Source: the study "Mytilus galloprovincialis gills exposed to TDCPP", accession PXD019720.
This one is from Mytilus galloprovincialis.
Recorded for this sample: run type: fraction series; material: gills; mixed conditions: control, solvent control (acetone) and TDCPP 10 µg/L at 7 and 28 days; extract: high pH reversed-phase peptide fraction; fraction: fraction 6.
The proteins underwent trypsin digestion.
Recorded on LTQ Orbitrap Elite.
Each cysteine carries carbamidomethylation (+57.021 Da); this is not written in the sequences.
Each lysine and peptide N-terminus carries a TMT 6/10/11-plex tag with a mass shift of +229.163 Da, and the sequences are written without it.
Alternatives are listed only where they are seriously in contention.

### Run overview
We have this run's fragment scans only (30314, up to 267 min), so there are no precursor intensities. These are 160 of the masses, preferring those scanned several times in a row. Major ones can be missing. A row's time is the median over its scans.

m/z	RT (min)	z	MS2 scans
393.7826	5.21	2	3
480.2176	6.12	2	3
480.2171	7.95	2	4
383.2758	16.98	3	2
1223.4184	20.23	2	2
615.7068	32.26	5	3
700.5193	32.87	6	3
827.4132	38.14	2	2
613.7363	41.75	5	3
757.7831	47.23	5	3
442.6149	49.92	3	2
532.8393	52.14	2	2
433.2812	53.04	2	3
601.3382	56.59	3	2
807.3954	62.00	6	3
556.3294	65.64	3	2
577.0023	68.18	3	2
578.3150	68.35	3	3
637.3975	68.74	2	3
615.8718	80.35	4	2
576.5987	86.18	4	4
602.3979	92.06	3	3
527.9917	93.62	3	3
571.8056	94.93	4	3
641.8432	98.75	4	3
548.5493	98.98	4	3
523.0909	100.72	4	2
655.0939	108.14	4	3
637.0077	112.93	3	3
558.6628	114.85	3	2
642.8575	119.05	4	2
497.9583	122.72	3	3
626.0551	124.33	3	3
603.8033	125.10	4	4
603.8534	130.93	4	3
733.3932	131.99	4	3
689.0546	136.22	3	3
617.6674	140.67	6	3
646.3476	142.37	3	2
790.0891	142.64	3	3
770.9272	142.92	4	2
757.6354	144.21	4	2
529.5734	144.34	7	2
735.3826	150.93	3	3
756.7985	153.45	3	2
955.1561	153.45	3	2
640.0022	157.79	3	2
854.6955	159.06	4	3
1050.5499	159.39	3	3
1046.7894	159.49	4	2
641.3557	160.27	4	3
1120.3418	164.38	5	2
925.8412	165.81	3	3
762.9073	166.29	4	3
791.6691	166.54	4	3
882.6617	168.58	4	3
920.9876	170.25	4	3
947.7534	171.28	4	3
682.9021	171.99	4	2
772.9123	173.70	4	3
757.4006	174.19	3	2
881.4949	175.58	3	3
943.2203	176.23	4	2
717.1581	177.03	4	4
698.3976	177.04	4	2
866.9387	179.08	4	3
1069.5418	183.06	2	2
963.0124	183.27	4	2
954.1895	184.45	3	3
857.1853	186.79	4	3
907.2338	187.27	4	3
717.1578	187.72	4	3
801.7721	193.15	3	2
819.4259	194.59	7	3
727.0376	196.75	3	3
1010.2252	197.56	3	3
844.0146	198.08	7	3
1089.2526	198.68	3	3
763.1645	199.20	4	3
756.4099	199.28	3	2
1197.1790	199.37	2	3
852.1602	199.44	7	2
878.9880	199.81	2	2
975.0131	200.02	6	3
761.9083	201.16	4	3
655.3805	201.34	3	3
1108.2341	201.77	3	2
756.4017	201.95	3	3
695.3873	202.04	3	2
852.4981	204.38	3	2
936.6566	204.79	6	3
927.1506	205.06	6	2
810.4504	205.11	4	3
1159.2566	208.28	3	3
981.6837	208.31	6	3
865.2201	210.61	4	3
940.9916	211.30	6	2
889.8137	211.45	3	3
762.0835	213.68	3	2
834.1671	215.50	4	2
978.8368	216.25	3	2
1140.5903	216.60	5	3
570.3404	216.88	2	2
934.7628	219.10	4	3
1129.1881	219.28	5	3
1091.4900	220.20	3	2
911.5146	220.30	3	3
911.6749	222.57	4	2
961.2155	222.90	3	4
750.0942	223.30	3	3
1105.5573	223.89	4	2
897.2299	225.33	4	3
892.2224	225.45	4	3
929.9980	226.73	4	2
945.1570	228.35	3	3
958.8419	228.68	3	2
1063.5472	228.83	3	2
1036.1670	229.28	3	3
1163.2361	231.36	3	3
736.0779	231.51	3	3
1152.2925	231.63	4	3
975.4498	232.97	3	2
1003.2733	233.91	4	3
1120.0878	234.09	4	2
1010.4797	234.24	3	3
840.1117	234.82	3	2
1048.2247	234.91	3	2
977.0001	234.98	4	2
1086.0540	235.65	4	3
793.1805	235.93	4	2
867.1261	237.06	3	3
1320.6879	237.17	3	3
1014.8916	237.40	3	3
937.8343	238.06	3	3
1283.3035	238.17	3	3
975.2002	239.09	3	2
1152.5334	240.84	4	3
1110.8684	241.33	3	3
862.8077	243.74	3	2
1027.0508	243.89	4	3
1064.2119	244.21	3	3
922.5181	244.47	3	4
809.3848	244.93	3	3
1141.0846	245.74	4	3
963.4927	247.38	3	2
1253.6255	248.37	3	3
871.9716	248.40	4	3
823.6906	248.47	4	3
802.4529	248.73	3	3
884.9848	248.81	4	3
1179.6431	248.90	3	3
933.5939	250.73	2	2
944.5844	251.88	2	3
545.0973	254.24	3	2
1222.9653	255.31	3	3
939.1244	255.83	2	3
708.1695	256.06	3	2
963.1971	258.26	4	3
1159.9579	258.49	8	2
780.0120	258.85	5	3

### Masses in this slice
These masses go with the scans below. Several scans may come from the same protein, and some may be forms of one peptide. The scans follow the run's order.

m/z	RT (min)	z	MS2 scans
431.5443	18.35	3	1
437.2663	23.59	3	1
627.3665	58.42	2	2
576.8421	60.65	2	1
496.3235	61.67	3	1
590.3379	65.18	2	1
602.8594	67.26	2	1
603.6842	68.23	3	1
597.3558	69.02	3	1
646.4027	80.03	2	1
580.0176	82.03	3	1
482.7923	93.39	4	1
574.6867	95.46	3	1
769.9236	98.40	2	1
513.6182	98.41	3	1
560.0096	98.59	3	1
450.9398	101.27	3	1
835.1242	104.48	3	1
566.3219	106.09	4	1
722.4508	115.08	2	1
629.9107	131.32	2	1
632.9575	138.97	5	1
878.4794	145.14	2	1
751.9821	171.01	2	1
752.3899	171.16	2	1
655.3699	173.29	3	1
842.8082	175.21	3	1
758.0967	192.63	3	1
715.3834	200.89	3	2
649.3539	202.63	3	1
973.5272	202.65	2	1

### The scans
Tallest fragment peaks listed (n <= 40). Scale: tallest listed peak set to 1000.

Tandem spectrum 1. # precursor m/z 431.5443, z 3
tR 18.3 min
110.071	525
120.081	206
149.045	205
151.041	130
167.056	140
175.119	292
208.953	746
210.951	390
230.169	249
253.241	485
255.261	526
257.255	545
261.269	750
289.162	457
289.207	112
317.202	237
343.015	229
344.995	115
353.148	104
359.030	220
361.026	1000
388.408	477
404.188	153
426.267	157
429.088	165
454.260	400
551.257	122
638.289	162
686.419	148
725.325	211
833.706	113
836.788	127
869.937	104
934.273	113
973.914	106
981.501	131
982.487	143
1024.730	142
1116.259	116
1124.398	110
Annotated peaks: 110.071: immonium H, 120.081: immonium F, 175.119: y1, 230.169: tag ion, 289.162: y2, 289.207: a1, 317.202: b1, 404.188: y3, 426.267: a2, 454.260: b2, 551.257: y4, 638.289: y5, 725.325: y6
Assignment: SHNSSFDNR (confidence 99%)

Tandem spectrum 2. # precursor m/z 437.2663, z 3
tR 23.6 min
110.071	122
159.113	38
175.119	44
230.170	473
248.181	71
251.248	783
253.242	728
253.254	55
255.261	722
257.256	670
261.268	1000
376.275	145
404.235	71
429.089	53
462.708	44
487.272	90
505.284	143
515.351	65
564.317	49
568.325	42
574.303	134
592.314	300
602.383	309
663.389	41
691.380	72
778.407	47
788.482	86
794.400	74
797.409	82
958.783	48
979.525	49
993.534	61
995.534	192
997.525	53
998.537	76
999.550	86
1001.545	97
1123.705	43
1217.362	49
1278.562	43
Annotated peaks: 230.170: tag ion, 376.275: y1, 404.235: b2, 487.272: b3-18, 505.284: b3, 515.351: y2-17, 564.317: a4, 574.303: b4-18, 592.314: b4, 602.383: y3-17, 663.389: a5, 691.380: b5, 778.407: b6, 788.482: y5-17
Assignment: SSTSVSRK (confidence 99%)

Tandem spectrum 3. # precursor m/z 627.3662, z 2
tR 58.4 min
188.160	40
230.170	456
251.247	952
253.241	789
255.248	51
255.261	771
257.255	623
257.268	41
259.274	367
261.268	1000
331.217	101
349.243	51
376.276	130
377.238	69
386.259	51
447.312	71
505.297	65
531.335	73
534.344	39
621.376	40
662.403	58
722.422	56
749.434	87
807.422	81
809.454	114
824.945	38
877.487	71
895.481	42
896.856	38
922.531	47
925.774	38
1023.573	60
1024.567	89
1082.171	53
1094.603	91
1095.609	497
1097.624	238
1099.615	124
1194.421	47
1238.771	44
Annotated peaks: 230.170: tag ion, 349.243: a1, 376.276: y1, 377.238: b1, 447.312: y2, 505.297: b2, 662.403: y4, 749.434: y5, 807.422: b5, 877.487: y6
Assignment: FQSSQAK (confidence 90%)

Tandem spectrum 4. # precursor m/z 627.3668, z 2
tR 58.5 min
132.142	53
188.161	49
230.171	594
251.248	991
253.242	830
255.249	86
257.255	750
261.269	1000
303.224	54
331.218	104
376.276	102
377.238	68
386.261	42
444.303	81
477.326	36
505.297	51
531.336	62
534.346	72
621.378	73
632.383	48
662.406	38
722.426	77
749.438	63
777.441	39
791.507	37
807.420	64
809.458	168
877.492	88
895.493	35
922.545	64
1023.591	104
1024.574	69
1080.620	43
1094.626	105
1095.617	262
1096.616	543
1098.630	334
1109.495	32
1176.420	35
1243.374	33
The same precursor as scan 3 and at about the same time. The peaks in common include that scan's b1, b2, b5, y1, y4, y5 and y6.
Annotated peaks: 230.171: tag ion, 376.276: y1, 377.238: b1, 505.297: b2, 662.406: y4, 749.438: y5, 807.420: b5, 877.492: y6
Assignment: FQSSQAK (confidence 90%)

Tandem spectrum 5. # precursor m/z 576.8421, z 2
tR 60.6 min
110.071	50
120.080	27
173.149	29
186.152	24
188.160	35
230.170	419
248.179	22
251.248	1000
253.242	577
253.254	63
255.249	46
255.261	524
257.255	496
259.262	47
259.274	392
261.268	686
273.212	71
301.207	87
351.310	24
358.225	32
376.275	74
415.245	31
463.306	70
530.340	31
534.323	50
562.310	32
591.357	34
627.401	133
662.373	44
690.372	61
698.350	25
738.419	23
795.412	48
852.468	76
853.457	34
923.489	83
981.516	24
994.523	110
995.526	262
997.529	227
Annotated peaks: 120.080: immonium F, 230.170: tag ion, 273.212: a1, 301.207: b1, 358.225: b2, 376.275: y1, 415.245: b3, 463.306: y2, 562.310: b4, 591.357: y3, 662.373: a5, 690.372: b5, 738.419: y4, 852.468: y6
Assignment: AGGFQSK (confidence 90%)

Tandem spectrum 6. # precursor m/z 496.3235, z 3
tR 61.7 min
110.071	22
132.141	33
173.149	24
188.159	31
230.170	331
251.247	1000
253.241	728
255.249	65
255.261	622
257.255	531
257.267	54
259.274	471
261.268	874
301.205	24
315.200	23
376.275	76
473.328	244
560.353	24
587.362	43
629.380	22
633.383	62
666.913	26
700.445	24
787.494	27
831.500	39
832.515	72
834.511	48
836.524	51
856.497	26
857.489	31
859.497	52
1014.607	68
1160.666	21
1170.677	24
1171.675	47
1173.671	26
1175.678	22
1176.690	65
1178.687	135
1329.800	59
Annotated peaks: 230.170: tag ion, 301.205: b1, 376.275: y1, 473.328: y2, 587.362: y3, 700.445: y4, 787.494: b3, 1014.607: b5
Assignment: AKELNPK (confidence 80%)

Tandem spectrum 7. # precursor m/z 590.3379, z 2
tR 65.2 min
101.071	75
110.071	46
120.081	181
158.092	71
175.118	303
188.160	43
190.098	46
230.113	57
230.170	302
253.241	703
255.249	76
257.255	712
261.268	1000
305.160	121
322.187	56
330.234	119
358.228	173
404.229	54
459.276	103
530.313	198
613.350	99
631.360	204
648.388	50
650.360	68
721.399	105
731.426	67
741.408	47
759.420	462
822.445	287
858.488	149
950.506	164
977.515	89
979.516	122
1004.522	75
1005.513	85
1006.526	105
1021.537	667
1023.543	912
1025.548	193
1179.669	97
Annotated peaks: 101.071: immonium Q, 120.081: immonium F, 158.092: y1-17, 175.118: y1, 230.170: tag ion, 305.160: y2-17, 322.187: y2, 330.234: a1, 358.228: b1, 404.229: y3-17, 459.276: b2, 530.313: b3, 613.350: b4-18, 631.360: b4, 650.360: y5, 721.399: y6, 731.426: a5, 741.408: b5-18, 759.420: b5, 822.445: y7, 858.488: b6, 1179.669: p
Assignment: QTATQVFR (confidence 99%)

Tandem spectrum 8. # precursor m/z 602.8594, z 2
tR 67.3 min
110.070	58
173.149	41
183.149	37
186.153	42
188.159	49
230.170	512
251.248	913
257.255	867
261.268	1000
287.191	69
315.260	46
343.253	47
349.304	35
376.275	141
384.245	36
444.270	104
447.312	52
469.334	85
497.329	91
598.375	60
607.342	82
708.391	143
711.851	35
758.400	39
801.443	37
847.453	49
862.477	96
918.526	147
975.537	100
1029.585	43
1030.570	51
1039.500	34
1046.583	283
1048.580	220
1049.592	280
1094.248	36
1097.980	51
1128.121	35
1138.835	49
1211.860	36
Annotated peaks: 230.170: tag ion, 287.191: b1, 376.275: y1, 384.245: b2, 447.312: y2, 469.334: a3, 497.329: b3, 598.375: b4, 607.342: y3, 708.391: y4, 758.400: b5, 918.526: y6
Assignment: GPITCAK (confidence 99%)

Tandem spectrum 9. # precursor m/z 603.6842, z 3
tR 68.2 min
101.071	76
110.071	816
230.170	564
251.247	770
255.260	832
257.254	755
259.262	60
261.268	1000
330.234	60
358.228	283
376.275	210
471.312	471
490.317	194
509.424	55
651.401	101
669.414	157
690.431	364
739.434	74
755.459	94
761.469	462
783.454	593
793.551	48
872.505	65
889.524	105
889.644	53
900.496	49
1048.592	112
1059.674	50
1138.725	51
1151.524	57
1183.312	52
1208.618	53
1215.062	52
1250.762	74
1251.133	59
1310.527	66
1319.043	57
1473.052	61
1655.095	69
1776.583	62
Annotated peaks: 101.071: immonium Q, 110.071: immonium H, 230.170: tag ion, 330.234: a1, 358.228: b1, 376.275: y1, 471.312: b2, 490.317: y2, 651.401: b4-18, 669.414: b4, 690.431: y4, 755.459: a5, 761.469: y5, 783.454: b5, 872.505: y6-17, 889.524: y6
Assignment: QLPTNHQASLNK (confidence 99%)

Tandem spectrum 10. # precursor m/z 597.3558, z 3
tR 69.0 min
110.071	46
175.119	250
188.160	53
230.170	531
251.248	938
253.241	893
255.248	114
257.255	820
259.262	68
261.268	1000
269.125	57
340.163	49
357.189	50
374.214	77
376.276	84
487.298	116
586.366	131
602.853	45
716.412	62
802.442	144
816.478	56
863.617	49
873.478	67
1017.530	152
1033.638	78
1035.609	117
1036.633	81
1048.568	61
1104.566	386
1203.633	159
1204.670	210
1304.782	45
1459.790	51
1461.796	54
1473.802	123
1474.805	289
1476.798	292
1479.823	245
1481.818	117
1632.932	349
Annotated peaks: 175.119: y1, 230.170: tag ion, 357.189: y3-17, 374.214: y3, 487.298: y4, 586.366: y5, 602.853: b8^2, 802.442: y7, 873.478: y8, 1017.530: y10, 1104.566: y11, 1203.633: y12
Assignment: KVSGSASEVIAQR (confidence 99%)

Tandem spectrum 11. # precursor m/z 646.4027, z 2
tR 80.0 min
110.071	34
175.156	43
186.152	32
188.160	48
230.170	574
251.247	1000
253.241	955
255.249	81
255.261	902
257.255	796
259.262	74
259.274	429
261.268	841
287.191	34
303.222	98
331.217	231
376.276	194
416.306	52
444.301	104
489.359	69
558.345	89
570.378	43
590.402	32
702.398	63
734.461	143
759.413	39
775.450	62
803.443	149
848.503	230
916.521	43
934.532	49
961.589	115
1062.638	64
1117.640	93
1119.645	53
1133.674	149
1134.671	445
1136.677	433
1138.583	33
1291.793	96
Annotated peaks: 230.170: tag ion, 303.222: a1, 331.217: b1, 376.276: y1, 416.306: a2, 444.301: b2, 489.359: y2, 558.345: b3, 590.402: y3, 702.398: b5, 734.461: y5, 775.450: a6, 803.443: b6, 848.503: y6, 916.521: b7, 961.589: y7, 1291.793: p
Assignment: TINSGTLK (confidence 99%)

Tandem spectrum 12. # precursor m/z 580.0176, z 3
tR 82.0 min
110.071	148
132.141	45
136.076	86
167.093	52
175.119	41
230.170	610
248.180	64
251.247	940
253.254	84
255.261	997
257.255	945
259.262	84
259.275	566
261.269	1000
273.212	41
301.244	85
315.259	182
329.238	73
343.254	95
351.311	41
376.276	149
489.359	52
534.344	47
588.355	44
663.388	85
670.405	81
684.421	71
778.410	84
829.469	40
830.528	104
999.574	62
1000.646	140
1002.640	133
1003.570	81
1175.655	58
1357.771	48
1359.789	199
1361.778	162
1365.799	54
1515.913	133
Annotated peaks: 230.170: tag ion, 315.259: a1, 343.254: b1, 376.276: y1, 534.344: y3, 663.388: y4, 778.410: y5
Assignment: ILM(+15.99)KDEASK (confidence 90%)

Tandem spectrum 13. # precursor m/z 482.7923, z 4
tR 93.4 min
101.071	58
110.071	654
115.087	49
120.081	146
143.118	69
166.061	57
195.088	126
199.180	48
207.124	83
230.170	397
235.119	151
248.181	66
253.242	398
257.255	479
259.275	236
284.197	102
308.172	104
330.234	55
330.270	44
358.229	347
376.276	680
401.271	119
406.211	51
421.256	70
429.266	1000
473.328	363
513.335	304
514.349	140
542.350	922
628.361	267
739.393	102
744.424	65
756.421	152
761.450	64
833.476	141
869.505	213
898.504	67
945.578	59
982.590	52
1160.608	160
Annotated peaks: 101.071: immonium Q, 110.071: immonium H, 195.088: int(HG), 207.124: int(PH-28), 230.170: tag ion, 235.119: int(PH), 284.197: int(GLI), 308.172: int(HGL), 330.234: a1, 358.229: b1, 376.276: y1, 401.271: a2, 421.256: int(HGLI), 429.266: b2, 513.335: y2, 542.350: b3, 628.361: y3, 739.393: y4-17, 756.421: y4, 833.476: b6, 869.505: y5, 982.590: y6
Assignment: QALPHGLILQDHK (confidence 99%)

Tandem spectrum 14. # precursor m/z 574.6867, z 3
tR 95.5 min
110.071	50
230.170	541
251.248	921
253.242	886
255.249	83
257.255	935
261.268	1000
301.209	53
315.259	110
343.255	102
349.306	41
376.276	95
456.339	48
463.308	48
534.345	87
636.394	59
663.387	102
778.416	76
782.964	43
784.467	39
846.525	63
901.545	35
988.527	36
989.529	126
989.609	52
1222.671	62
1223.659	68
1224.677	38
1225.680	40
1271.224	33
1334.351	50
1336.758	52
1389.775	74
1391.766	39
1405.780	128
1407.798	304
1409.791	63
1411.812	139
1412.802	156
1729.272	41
Relative to scan 12, the neutral mass is about 15.99 Da lighter. Shared peaks include that scan's b1, y1, y3, y4 and y5.
Annotated peaks: 230.170: tag ion, 315.259: a1, 343.255: b1, 376.276: y1, 456.339: b2, 463.308: y2, 534.345: y3, 663.387: y4, 778.416: y5
Assignment: ILMKDEASK (confidence 90%)

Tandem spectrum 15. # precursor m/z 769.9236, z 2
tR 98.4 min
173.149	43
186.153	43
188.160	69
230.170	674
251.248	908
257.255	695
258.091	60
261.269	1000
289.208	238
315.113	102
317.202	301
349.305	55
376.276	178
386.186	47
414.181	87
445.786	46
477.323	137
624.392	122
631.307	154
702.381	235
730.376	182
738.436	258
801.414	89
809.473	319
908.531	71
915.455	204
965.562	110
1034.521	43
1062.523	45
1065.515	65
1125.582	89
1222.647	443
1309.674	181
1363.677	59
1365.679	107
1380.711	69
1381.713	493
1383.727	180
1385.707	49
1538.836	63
Annotated peaks: 230.170: tag ion, 289.208: a1, 315.113: int(PCG), 317.202: b1, 376.276: y1, 414.181: int(PCGV), 477.323: y2, 624.392: y3, 631.307: b4, 702.381: a5, 730.376: b5, 738.436: y4, 801.414: b6, 809.473: y5, 915.455: b7, 965.562: y7, 1062.523: b8, 1222.647: y9, 1538.836: p
Assignment: SPCGVANFTK (confidence 99%)

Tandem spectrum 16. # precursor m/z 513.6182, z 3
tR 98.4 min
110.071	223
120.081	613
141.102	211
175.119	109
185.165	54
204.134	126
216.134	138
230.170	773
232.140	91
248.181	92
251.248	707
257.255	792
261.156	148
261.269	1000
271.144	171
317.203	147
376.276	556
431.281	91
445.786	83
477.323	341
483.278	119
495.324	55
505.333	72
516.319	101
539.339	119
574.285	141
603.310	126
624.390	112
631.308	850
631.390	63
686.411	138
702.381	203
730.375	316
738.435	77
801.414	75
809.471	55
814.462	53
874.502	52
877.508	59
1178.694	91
Same neutral mass as scan 15, at another charge and at about the same time. The peaks in common include scan 15's b4, b5, b6, y1, y2, y3, y4 and y5.
Annotated peaks: 120.081: immonium F, 230.170: tag ion, 317.203: b1, 376.276: y1, 477.323: y2, 483.278: y7^2, 574.285: b3, 603.310: y9-17^2, 624.390: y3, 631.308: b4, 702.381: a5, 730.375: b5, 738.435: y4, 801.414: b6, 809.471: y5
Assignment: SPCGVANFTK (confidence 99%)

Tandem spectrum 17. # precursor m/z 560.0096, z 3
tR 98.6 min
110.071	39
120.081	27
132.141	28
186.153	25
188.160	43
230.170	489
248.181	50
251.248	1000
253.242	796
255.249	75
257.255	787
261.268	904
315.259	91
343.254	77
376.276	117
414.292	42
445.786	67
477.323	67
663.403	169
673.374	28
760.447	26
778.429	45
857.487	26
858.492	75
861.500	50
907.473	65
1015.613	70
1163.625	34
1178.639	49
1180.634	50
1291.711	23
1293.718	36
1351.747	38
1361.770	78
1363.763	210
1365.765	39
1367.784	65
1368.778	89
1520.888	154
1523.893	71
Annotated peaks: 230.170: tag ion, 315.259: a1, 343.254: b1, 376.276: y1, 414.292: b2, 477.323: y2, 663.403: y3, 778.429: y4, 907.473: y5, 1015.613: b5
Assignment: IAKEDWTK (confidence 90%)

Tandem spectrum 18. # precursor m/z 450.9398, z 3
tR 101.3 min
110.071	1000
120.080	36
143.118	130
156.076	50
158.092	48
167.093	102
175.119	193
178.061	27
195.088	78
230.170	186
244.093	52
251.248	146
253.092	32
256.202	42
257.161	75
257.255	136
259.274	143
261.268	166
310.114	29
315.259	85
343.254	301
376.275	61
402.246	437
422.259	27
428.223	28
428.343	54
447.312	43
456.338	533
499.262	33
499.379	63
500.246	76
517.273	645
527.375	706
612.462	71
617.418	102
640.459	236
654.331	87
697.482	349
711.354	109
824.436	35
Annotated peaks: 110.071: immonium H, 158.092: y1-17, 167.093: int(GH-28), 175.119: y1, 195.088: int(GH), 230.170: tag ion, 244.093: int(N(+0.98)GA), 253.092: int(HN(+0.98)), 257.161: y2-17, 310.114: int(GHN(+0.98)), 315.259: a1, 343.254: b1, 402.246: y4, 428.343: a2, 456.338: b2, 499.379: a3, 500.246: y5-17, 517.273: y5, 527.375: b3, 612.462: a4, 640.459: b4, 654.331: y6, 697.482: b5, 711.354: y7, 824.436: y8
Assignment: LLALGHN(+0.98)GAVR (confidence 99%)

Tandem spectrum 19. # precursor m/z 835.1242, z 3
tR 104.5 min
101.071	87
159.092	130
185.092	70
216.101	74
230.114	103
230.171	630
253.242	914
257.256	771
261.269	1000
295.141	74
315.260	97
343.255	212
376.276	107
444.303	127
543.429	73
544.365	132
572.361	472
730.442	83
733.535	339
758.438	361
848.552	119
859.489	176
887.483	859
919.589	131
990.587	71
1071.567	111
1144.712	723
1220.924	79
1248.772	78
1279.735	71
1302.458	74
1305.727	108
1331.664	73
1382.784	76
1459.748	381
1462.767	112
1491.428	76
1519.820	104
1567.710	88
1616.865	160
Annotated peaks: 101.071: immonium Q, 159.092: immonium W, 185.092: int(PS), 230.114: int(TQ), 230.171: tag ion, 315.260: a1, 343.255: b1, 376.276: y1, 444.303: b2, 544.365: a3, 572.361: b3, 730.442: a4, 733.535: y2, 758.438: b4, 848.552: y3, 859.489: a5, 887.483: b5, 919.589: y4, 1071.567: b7, 1144.712: y6, 1519.820: y9, 1616.865: y10
Assignment: ITQWEPSQCPQADKK (confidence 99%)

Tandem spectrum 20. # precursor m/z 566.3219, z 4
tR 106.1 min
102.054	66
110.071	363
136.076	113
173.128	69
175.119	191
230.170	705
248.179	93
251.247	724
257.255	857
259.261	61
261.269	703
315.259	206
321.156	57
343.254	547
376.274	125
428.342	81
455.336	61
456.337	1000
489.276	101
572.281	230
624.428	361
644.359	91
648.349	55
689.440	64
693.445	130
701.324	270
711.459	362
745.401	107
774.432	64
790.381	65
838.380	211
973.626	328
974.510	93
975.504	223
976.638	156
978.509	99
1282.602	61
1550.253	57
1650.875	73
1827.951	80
Annotated peaks: 102.054: immonium E, 110.071: immonium H, 136.076: immonium Y, 175.119: y1, 230.170: tag ion, 315.259: a1, 321.156: y2-17, 343.254: b1, 428.342: a2, 456.337: b2, 572.281: y4, 624.428: b4, 693.445: b5-18, 701.324: y5, 711.459: b5, 838.380: y6
Assignment: LLPASLENKHEAYYR (confidence 99%)

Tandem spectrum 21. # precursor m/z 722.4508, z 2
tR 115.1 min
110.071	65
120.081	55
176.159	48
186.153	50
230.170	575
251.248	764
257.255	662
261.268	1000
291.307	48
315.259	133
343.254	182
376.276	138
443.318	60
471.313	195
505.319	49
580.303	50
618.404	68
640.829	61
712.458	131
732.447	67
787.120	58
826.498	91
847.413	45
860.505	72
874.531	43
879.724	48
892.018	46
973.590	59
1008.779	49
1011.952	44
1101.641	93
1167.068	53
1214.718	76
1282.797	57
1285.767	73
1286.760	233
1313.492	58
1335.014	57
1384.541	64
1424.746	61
Annotated peaks: 230.170: tag ion, 315.259: a1, 343.254: b1, 376.276: y1, 443.318: a2, 471.313: b2, 505.319: y2, 618.404: y3, 712.458: b4, 732.447: y4, 826.498: b5, 860.505: y5, 973.590: y6, 1101.641: y7
Assignment: IQIQNIEK (confidence 99%)

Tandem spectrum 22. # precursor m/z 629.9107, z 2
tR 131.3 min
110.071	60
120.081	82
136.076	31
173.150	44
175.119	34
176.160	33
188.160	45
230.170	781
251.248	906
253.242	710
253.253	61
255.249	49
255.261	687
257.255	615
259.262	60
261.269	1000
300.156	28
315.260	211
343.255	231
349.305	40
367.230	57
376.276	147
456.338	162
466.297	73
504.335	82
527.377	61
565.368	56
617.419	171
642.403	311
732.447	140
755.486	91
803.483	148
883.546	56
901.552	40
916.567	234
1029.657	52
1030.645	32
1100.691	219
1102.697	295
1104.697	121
Annotated peaks: 230.170: tag ion, 300.156: int(LAD), 315.260: a1, 343.255: b1, 376.276: y1, 456.338: b2, 504.335: y2, 527.377: b3, 617.419: y3, 642.403: b4, 732.447: y4, 755.486: b5, 803.483: y5, 883.546: b6, 916.567: y6
Assignment: ILADLQK (confidence 90%); LIADIQK (confidence 10%)
These differ only by I and L, which have the same mass.

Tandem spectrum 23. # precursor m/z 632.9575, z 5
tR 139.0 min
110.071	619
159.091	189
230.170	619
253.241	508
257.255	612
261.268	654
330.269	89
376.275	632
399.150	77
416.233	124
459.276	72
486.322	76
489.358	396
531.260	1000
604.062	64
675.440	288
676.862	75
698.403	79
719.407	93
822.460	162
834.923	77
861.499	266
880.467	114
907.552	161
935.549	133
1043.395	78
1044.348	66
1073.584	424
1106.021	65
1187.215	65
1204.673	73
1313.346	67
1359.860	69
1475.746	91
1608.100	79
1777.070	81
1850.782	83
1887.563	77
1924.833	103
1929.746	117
Annotated peaks: 110.071: immonium H, 159.091: immonium W, 230.170: tag ion, 376.275: y1, 399.150: int(PDGE), 416.233: b2, 486.322: int(QK), 489.358: y2, 531.260: b3, 675.440: y3, 676.862: b10^2, 698.403: int(QKPD), 861.499: y5, 880.467: b6-17, 1073.584: y7
Assignment: ADDPLRPLMNIHQKPDGEWIK (confidence 90%)

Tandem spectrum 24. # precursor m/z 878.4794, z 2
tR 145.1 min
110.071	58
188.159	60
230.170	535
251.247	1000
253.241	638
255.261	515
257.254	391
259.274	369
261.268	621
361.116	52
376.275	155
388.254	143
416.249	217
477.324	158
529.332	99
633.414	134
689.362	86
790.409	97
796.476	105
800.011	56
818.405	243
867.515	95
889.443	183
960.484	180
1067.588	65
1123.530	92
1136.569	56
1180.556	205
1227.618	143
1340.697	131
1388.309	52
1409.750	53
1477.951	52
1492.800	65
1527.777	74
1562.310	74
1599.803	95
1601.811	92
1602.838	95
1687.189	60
Annotated peaks: 230.170: tag ion, 361.116: int(CEA), 376.275: y1, 388.254: a1, 416.249: b1, 477.324: y2, 529.332: b2, 633.414: y4, 689.362: b3, 790.409: a4, 796.476: y5, 818.405: b4, 867.515: y6, 889.443: b5, 960.484: b6, 1067.588: y8, 1123.530: b7, 1180.556: b8, 1227.618: y9, 1340.697: y10
Assignment: WICEAAYGVTK (confidence 99%)

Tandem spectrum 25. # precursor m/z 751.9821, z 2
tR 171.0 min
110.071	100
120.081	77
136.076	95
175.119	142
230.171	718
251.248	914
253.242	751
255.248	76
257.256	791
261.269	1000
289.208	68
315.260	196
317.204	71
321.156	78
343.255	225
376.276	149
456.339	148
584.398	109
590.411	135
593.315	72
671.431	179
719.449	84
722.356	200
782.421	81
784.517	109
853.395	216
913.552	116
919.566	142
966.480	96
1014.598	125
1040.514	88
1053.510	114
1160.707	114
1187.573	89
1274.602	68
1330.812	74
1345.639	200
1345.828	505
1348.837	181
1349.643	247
Annotated peaks: 230.171: tag ion, 315.260: a1, 343.255: b1, 376.276: y1, 456.339: b2, 584.398: b3, 590.411: y3, 671.431: b4, 719.449: y4, 784.517: b5, 913.552: b6, 919.566: y6, 1014.598: b7, 1160.707: y8
Assignment: ILQSLETLK (confidence 99%)
Further peaks fit a co-eluting peptide: SFEEMLSIYR (2+, m/z 752.39): 175.119: y1, 593.315: b3, 722.356: b4, 782.421: y6, 853.395: b5, 966.480: b6, 1040.514: y8, 1053.510: b7, 1187.573: y9

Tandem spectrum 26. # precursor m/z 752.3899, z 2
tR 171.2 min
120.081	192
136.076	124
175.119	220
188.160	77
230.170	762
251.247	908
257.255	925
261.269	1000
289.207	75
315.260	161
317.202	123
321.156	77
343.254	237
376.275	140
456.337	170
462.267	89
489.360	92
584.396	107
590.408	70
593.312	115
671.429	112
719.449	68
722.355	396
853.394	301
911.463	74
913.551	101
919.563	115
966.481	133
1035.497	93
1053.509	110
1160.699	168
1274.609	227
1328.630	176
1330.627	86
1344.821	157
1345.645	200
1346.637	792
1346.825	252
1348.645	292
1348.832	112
Annotated peaks: 120.081: immonium F, 136.076: immonium Y, 175.119: y1, 230.170: tag ion, 289.207: a1, 317.202: b1, 321.156: y2-17, 593.312: b3, 722.355: b4, 853.394: b5, 911.463: y7, 966.481: b6, 1035.497: b7-18, 1053.509: b7
Assignment: SFEEMLSIYR (confidence 99%)
Further peaks fit a co-eluting peptide: ILQSLETLK (2+, m/z 751.98): 376.275: y1, 456.337: b2, 489.360: y2, 584.396: b3, 590.408: y3, 671.429: b4, 719.449: y4, 913.551: b6, 919.563: y6, 1160.699: y8

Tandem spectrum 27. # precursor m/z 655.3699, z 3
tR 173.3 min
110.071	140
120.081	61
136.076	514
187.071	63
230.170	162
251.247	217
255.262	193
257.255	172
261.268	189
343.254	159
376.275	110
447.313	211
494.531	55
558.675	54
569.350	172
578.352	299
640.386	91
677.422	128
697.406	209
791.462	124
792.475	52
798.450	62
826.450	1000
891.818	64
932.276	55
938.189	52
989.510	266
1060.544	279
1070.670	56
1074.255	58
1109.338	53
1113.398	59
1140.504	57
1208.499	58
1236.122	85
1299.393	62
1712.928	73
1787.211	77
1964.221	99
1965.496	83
Annotated peaks: 136.076: immonium Y, 187.071: int(GE), 230.170: tag ion, 343.254: b1, 376.275: y1, 447.313: y2, 569.350: b3, 578.352: y3, 640.386: b4, 677.422: y4, 697.406: b5, 791.462: y5, 798.450: a6, 826.450: b6, 989.510: b7, 1060.544: b8
Assignment: LPEAGEYALNVMAK (confidence 99%)

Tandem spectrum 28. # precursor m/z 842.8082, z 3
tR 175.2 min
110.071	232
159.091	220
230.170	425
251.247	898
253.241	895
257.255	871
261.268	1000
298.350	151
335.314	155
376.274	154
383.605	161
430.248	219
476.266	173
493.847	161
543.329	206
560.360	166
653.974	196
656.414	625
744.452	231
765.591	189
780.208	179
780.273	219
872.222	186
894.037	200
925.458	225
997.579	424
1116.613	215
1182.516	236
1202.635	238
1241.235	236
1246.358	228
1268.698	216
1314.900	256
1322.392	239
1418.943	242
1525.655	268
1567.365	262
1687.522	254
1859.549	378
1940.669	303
Annotated peaks: 159.091: immonium W, 230.170: tag ion, 430.248: b2, 543.329: b3, 656.414: b4, 744.452: y4, 997.579: b7, 1116.613: y8
Assignment: EALLLNNNWLSGIDKPDR (confidence 90%)

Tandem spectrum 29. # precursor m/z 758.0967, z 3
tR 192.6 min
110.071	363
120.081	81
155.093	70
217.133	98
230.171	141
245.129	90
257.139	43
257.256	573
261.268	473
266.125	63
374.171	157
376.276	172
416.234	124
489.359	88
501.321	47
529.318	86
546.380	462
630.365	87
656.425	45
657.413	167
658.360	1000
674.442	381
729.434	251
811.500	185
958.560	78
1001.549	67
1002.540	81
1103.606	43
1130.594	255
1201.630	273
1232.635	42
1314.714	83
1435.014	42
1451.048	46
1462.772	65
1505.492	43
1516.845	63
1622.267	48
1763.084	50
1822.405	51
Annotated peaks: 110.071: immonium H, 120.081: immonium F, 217.133: int(PF-28), 230.171: tag ion, 245.129: int(PF), 266.125: int(HQ), 374.171: int(PFE), 376.276: y1, 416.234: b2, 489.359: y2, 501.321: a3, 529.318: b3, 546.380: y3, 630.365: a4, 656.425: y4-18, 657.413: y4-17, 658.360: b4, 674.442: y4, 811.500: y5, 958.560: y6, 1001.549: b7, 1130.594: b8, 1201.630: b9, 1314.714: b10
Assignment: GELEVPFEALFHQGLK (confidence 99%)

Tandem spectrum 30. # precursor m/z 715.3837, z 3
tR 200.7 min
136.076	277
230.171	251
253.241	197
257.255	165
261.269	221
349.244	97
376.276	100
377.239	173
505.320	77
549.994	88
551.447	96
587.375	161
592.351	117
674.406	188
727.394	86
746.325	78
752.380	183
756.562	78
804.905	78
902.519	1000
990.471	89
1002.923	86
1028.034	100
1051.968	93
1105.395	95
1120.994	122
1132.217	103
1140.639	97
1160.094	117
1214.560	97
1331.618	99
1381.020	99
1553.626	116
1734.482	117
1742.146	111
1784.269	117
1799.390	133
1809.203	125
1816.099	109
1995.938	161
Annotated peaks: 136.076: immonium Y, 230.171: tag ion, 349.244: a1, 376.276: y1, 377.239: b1, 505.320: y2, 587.375: b3, 592.351: y3, 674.406: b4, 752.380: y4, 902.519: b6
Assignment: FPISLDVYDLCSEK (confidence 99%)

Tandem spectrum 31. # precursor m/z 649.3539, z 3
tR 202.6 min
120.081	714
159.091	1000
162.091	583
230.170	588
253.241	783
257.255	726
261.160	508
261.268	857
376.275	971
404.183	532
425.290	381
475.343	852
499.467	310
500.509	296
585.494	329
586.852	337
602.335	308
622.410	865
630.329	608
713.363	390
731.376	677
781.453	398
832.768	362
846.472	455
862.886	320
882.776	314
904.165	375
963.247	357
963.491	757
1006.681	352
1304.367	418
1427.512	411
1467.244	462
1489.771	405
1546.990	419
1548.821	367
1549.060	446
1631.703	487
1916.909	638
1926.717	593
Annotated peaks: 120.081: immonium F, 159.091: immonium W, 230.170: tag ion, 376.275: y1, 475.343: y2, 602.335: a4, 622.410: y3, 630.329: b4, 713.363: b5-18, 731.376: b5
Assignment: EDGVTPYFWFVK (confidence 90%)

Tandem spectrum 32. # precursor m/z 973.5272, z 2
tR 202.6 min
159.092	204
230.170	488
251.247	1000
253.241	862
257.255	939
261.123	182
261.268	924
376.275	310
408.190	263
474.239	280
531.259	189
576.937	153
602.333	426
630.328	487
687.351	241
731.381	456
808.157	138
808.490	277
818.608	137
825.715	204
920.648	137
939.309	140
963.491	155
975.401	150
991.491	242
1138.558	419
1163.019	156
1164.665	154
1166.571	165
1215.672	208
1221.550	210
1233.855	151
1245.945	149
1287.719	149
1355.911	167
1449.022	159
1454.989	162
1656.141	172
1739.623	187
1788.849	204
Same neutral mass as scan 31, in a different charge state and at about the same time. The peaks in common include scan 31's b4, b5 and y1.
Annotated peaks: 159.092: immonium W, 230.170: tag ion, 376.275: y1, 408.190: int(PYF), 474.239: b2, 531.259: b3, 602.333: a4, 630.328: b4, 731.381: b5, 808.490: y4, 963.491: a7, 991.491: b7, 1138.558: b8, 1215.672: y7
Assignment: EDGVTPYFWFVK (confidence 99%)

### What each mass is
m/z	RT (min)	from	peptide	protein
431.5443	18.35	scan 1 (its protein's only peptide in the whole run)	SHNSSFDNR	non-specific serine/threonine protein kinase (A0A8B6E3P0) (rests on one peptide)
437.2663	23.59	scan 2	SSTSVSRK	Small ribosomal subunit protein eS19 (A0A8B6HL62)
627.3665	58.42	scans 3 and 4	FQSSQAK	E3 ubiquitin-protein ligase LRSAM1 (A0A8B6GTB2)
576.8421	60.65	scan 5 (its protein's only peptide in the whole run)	AGGFQSK	Calpain, invertebrate (A0A8B6EJ71) (rests on one peptide)
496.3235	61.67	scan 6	AKELNPK (uncertain)	KY-like immunoglobulin-like domain-containing protein (A0A8B6E6F7), if the peptide is right
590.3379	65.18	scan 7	QTATQVFR	60S ribosomal protein L7a (A0A8B6FKT0)
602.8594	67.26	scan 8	GPITCAK	Cleavage stimulation factor 50 kDa subunit (A0A8B6HE67)
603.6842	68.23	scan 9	QLPTNHQASLNK	Protein kinase domain-containing protein (A0A8B6DPF9)
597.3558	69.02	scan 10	KVSGSASEVIAQR	Protein kinase domain-containing protein (A0A8B6DPF9)
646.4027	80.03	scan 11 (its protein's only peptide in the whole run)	TINSGTLK	S-phase kinase-associated protein 1 (A0A8B6GBX1) (rests on one peptide)
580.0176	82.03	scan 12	ILM(+15.99)KDEASK	CYRIA/CYRIB Rac1 binding domain-containing protein (A0A8B6FTK4)
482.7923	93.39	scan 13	QALPHGLILQDHK	Protein kinase domain-containing protein (A0A8B6DPF9)
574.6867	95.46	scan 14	ILMKDEASK	CYRIA/CYRIB Rac1 binding domain-containing protein (A0A8B6FTK4)
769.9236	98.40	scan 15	SPCGVANFTK	Small ribosomal subunit protein eS19 (A0A8B6HL62)
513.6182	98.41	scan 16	SPCGVANFTK	Small ribosomal subunit protein eS19 (A0A8B6HL62)
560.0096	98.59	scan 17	IAKEDWTK	S-methyl-5'-thioadenosine phosphorylase (A0A8B6EJH7)
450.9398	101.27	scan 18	LLALGHN(+0.98)GAVR	Cleavage stimulation factor 50 kDa subunit (A0A8B6HE67)
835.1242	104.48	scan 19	ITQWEPSQCPQADKK	Protein kinase domain-containing protein (A0A8B6DPF9)
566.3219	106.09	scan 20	LLPASLENKHEAYYR	Protein kinase domain-containing protein (A0A8B6DPF9)
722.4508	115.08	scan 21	IQIQNIEK	Protein kinase domain-containing protein (A0A8B6DPF9)
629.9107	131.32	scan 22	ILADLQK	Protein kinase domain-containing protein (A0A8B6DPF9)
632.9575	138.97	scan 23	ADDPLRPLMNIHQKPDGEWIK	Protein kinase domain-containing protein (A0A8B6DPF9)
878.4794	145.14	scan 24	WICEAAYGVTK	KY-like immunoglobulin-like domain-containing protein (A0A8B6E6F7)
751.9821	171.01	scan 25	ILQSLETLK	Small ribosomal subunit protein eS19 (A0A8B6HL62)
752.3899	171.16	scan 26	SFEEMLSIYR	Protein kinase domain-containing protein (A0A8B6DPF9)
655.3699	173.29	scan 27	LPEAGEYALNVMAK	KY-like immunoglobulin-like domain-containing protein (A0A8B6E6F7)
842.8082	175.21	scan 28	EALLLNNNWLSGIDKPDR	E3 ubiquitin-protein ligase LRSAM1 (A0A8B6GTB2)
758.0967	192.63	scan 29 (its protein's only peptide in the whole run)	GELEVPFEALFHQGLK	Beta/gamma crystallin 'Greek key' domain-containing protein (A0A8B6BM04) (rests on one peptide)
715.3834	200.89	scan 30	FPISLDVYDLCSEK	ubiquitinyl hydrolase 1 (A0A8B6DDL3)
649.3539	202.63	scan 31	EDGVTPYFWFVK	TCTP
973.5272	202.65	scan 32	EDGVTPYFWFVK	TCTP

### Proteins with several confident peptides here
- Scans 2, 15, 16 and 25: 3 peptides of Small ribosomal subunit protein eS19 (MGAL_10B044516, A0A8B6HL62). These scans cover residues 67-76 and 94-110 of its 149 residues.
- Scans 3, 4 and 28: 2 peptides of E3 ubiquitin-protein ligase LRSAM1 (MGAL_10B079817, A0A8B6GTB2). These scans cover residues 62-68 and 110-127 of its 795 residues.
- Scans 8 and 18: 2 peptides of Cleavage stimulation factor 50 kDa subunit (MGAL_10B050258, A0A8B6HE67). These scans cover residues 264-270 and 392-402 of its 432 residues.
- Scans 9, 10, 13, 19, 20, 21, 22, 23 and 26: 9 peptides of Protein kinase domain-containing protein (MGAL_10B041998, A0A8B6DPF9). These scans cover residues 88-109, 345-357, 366-380, 409-416, 460-474, 477-489, 540-546 and 935-955 of its 1327 residues.
- Scans 24 and 27: 2 peptides of KY-like immunoglobulin-like domain-containing protein (MGAL_10B000226, A0A8B6E6F7). These scans cover residues 226-236 and 512-525 of its 1090 residues. Scan 6 may belong here too.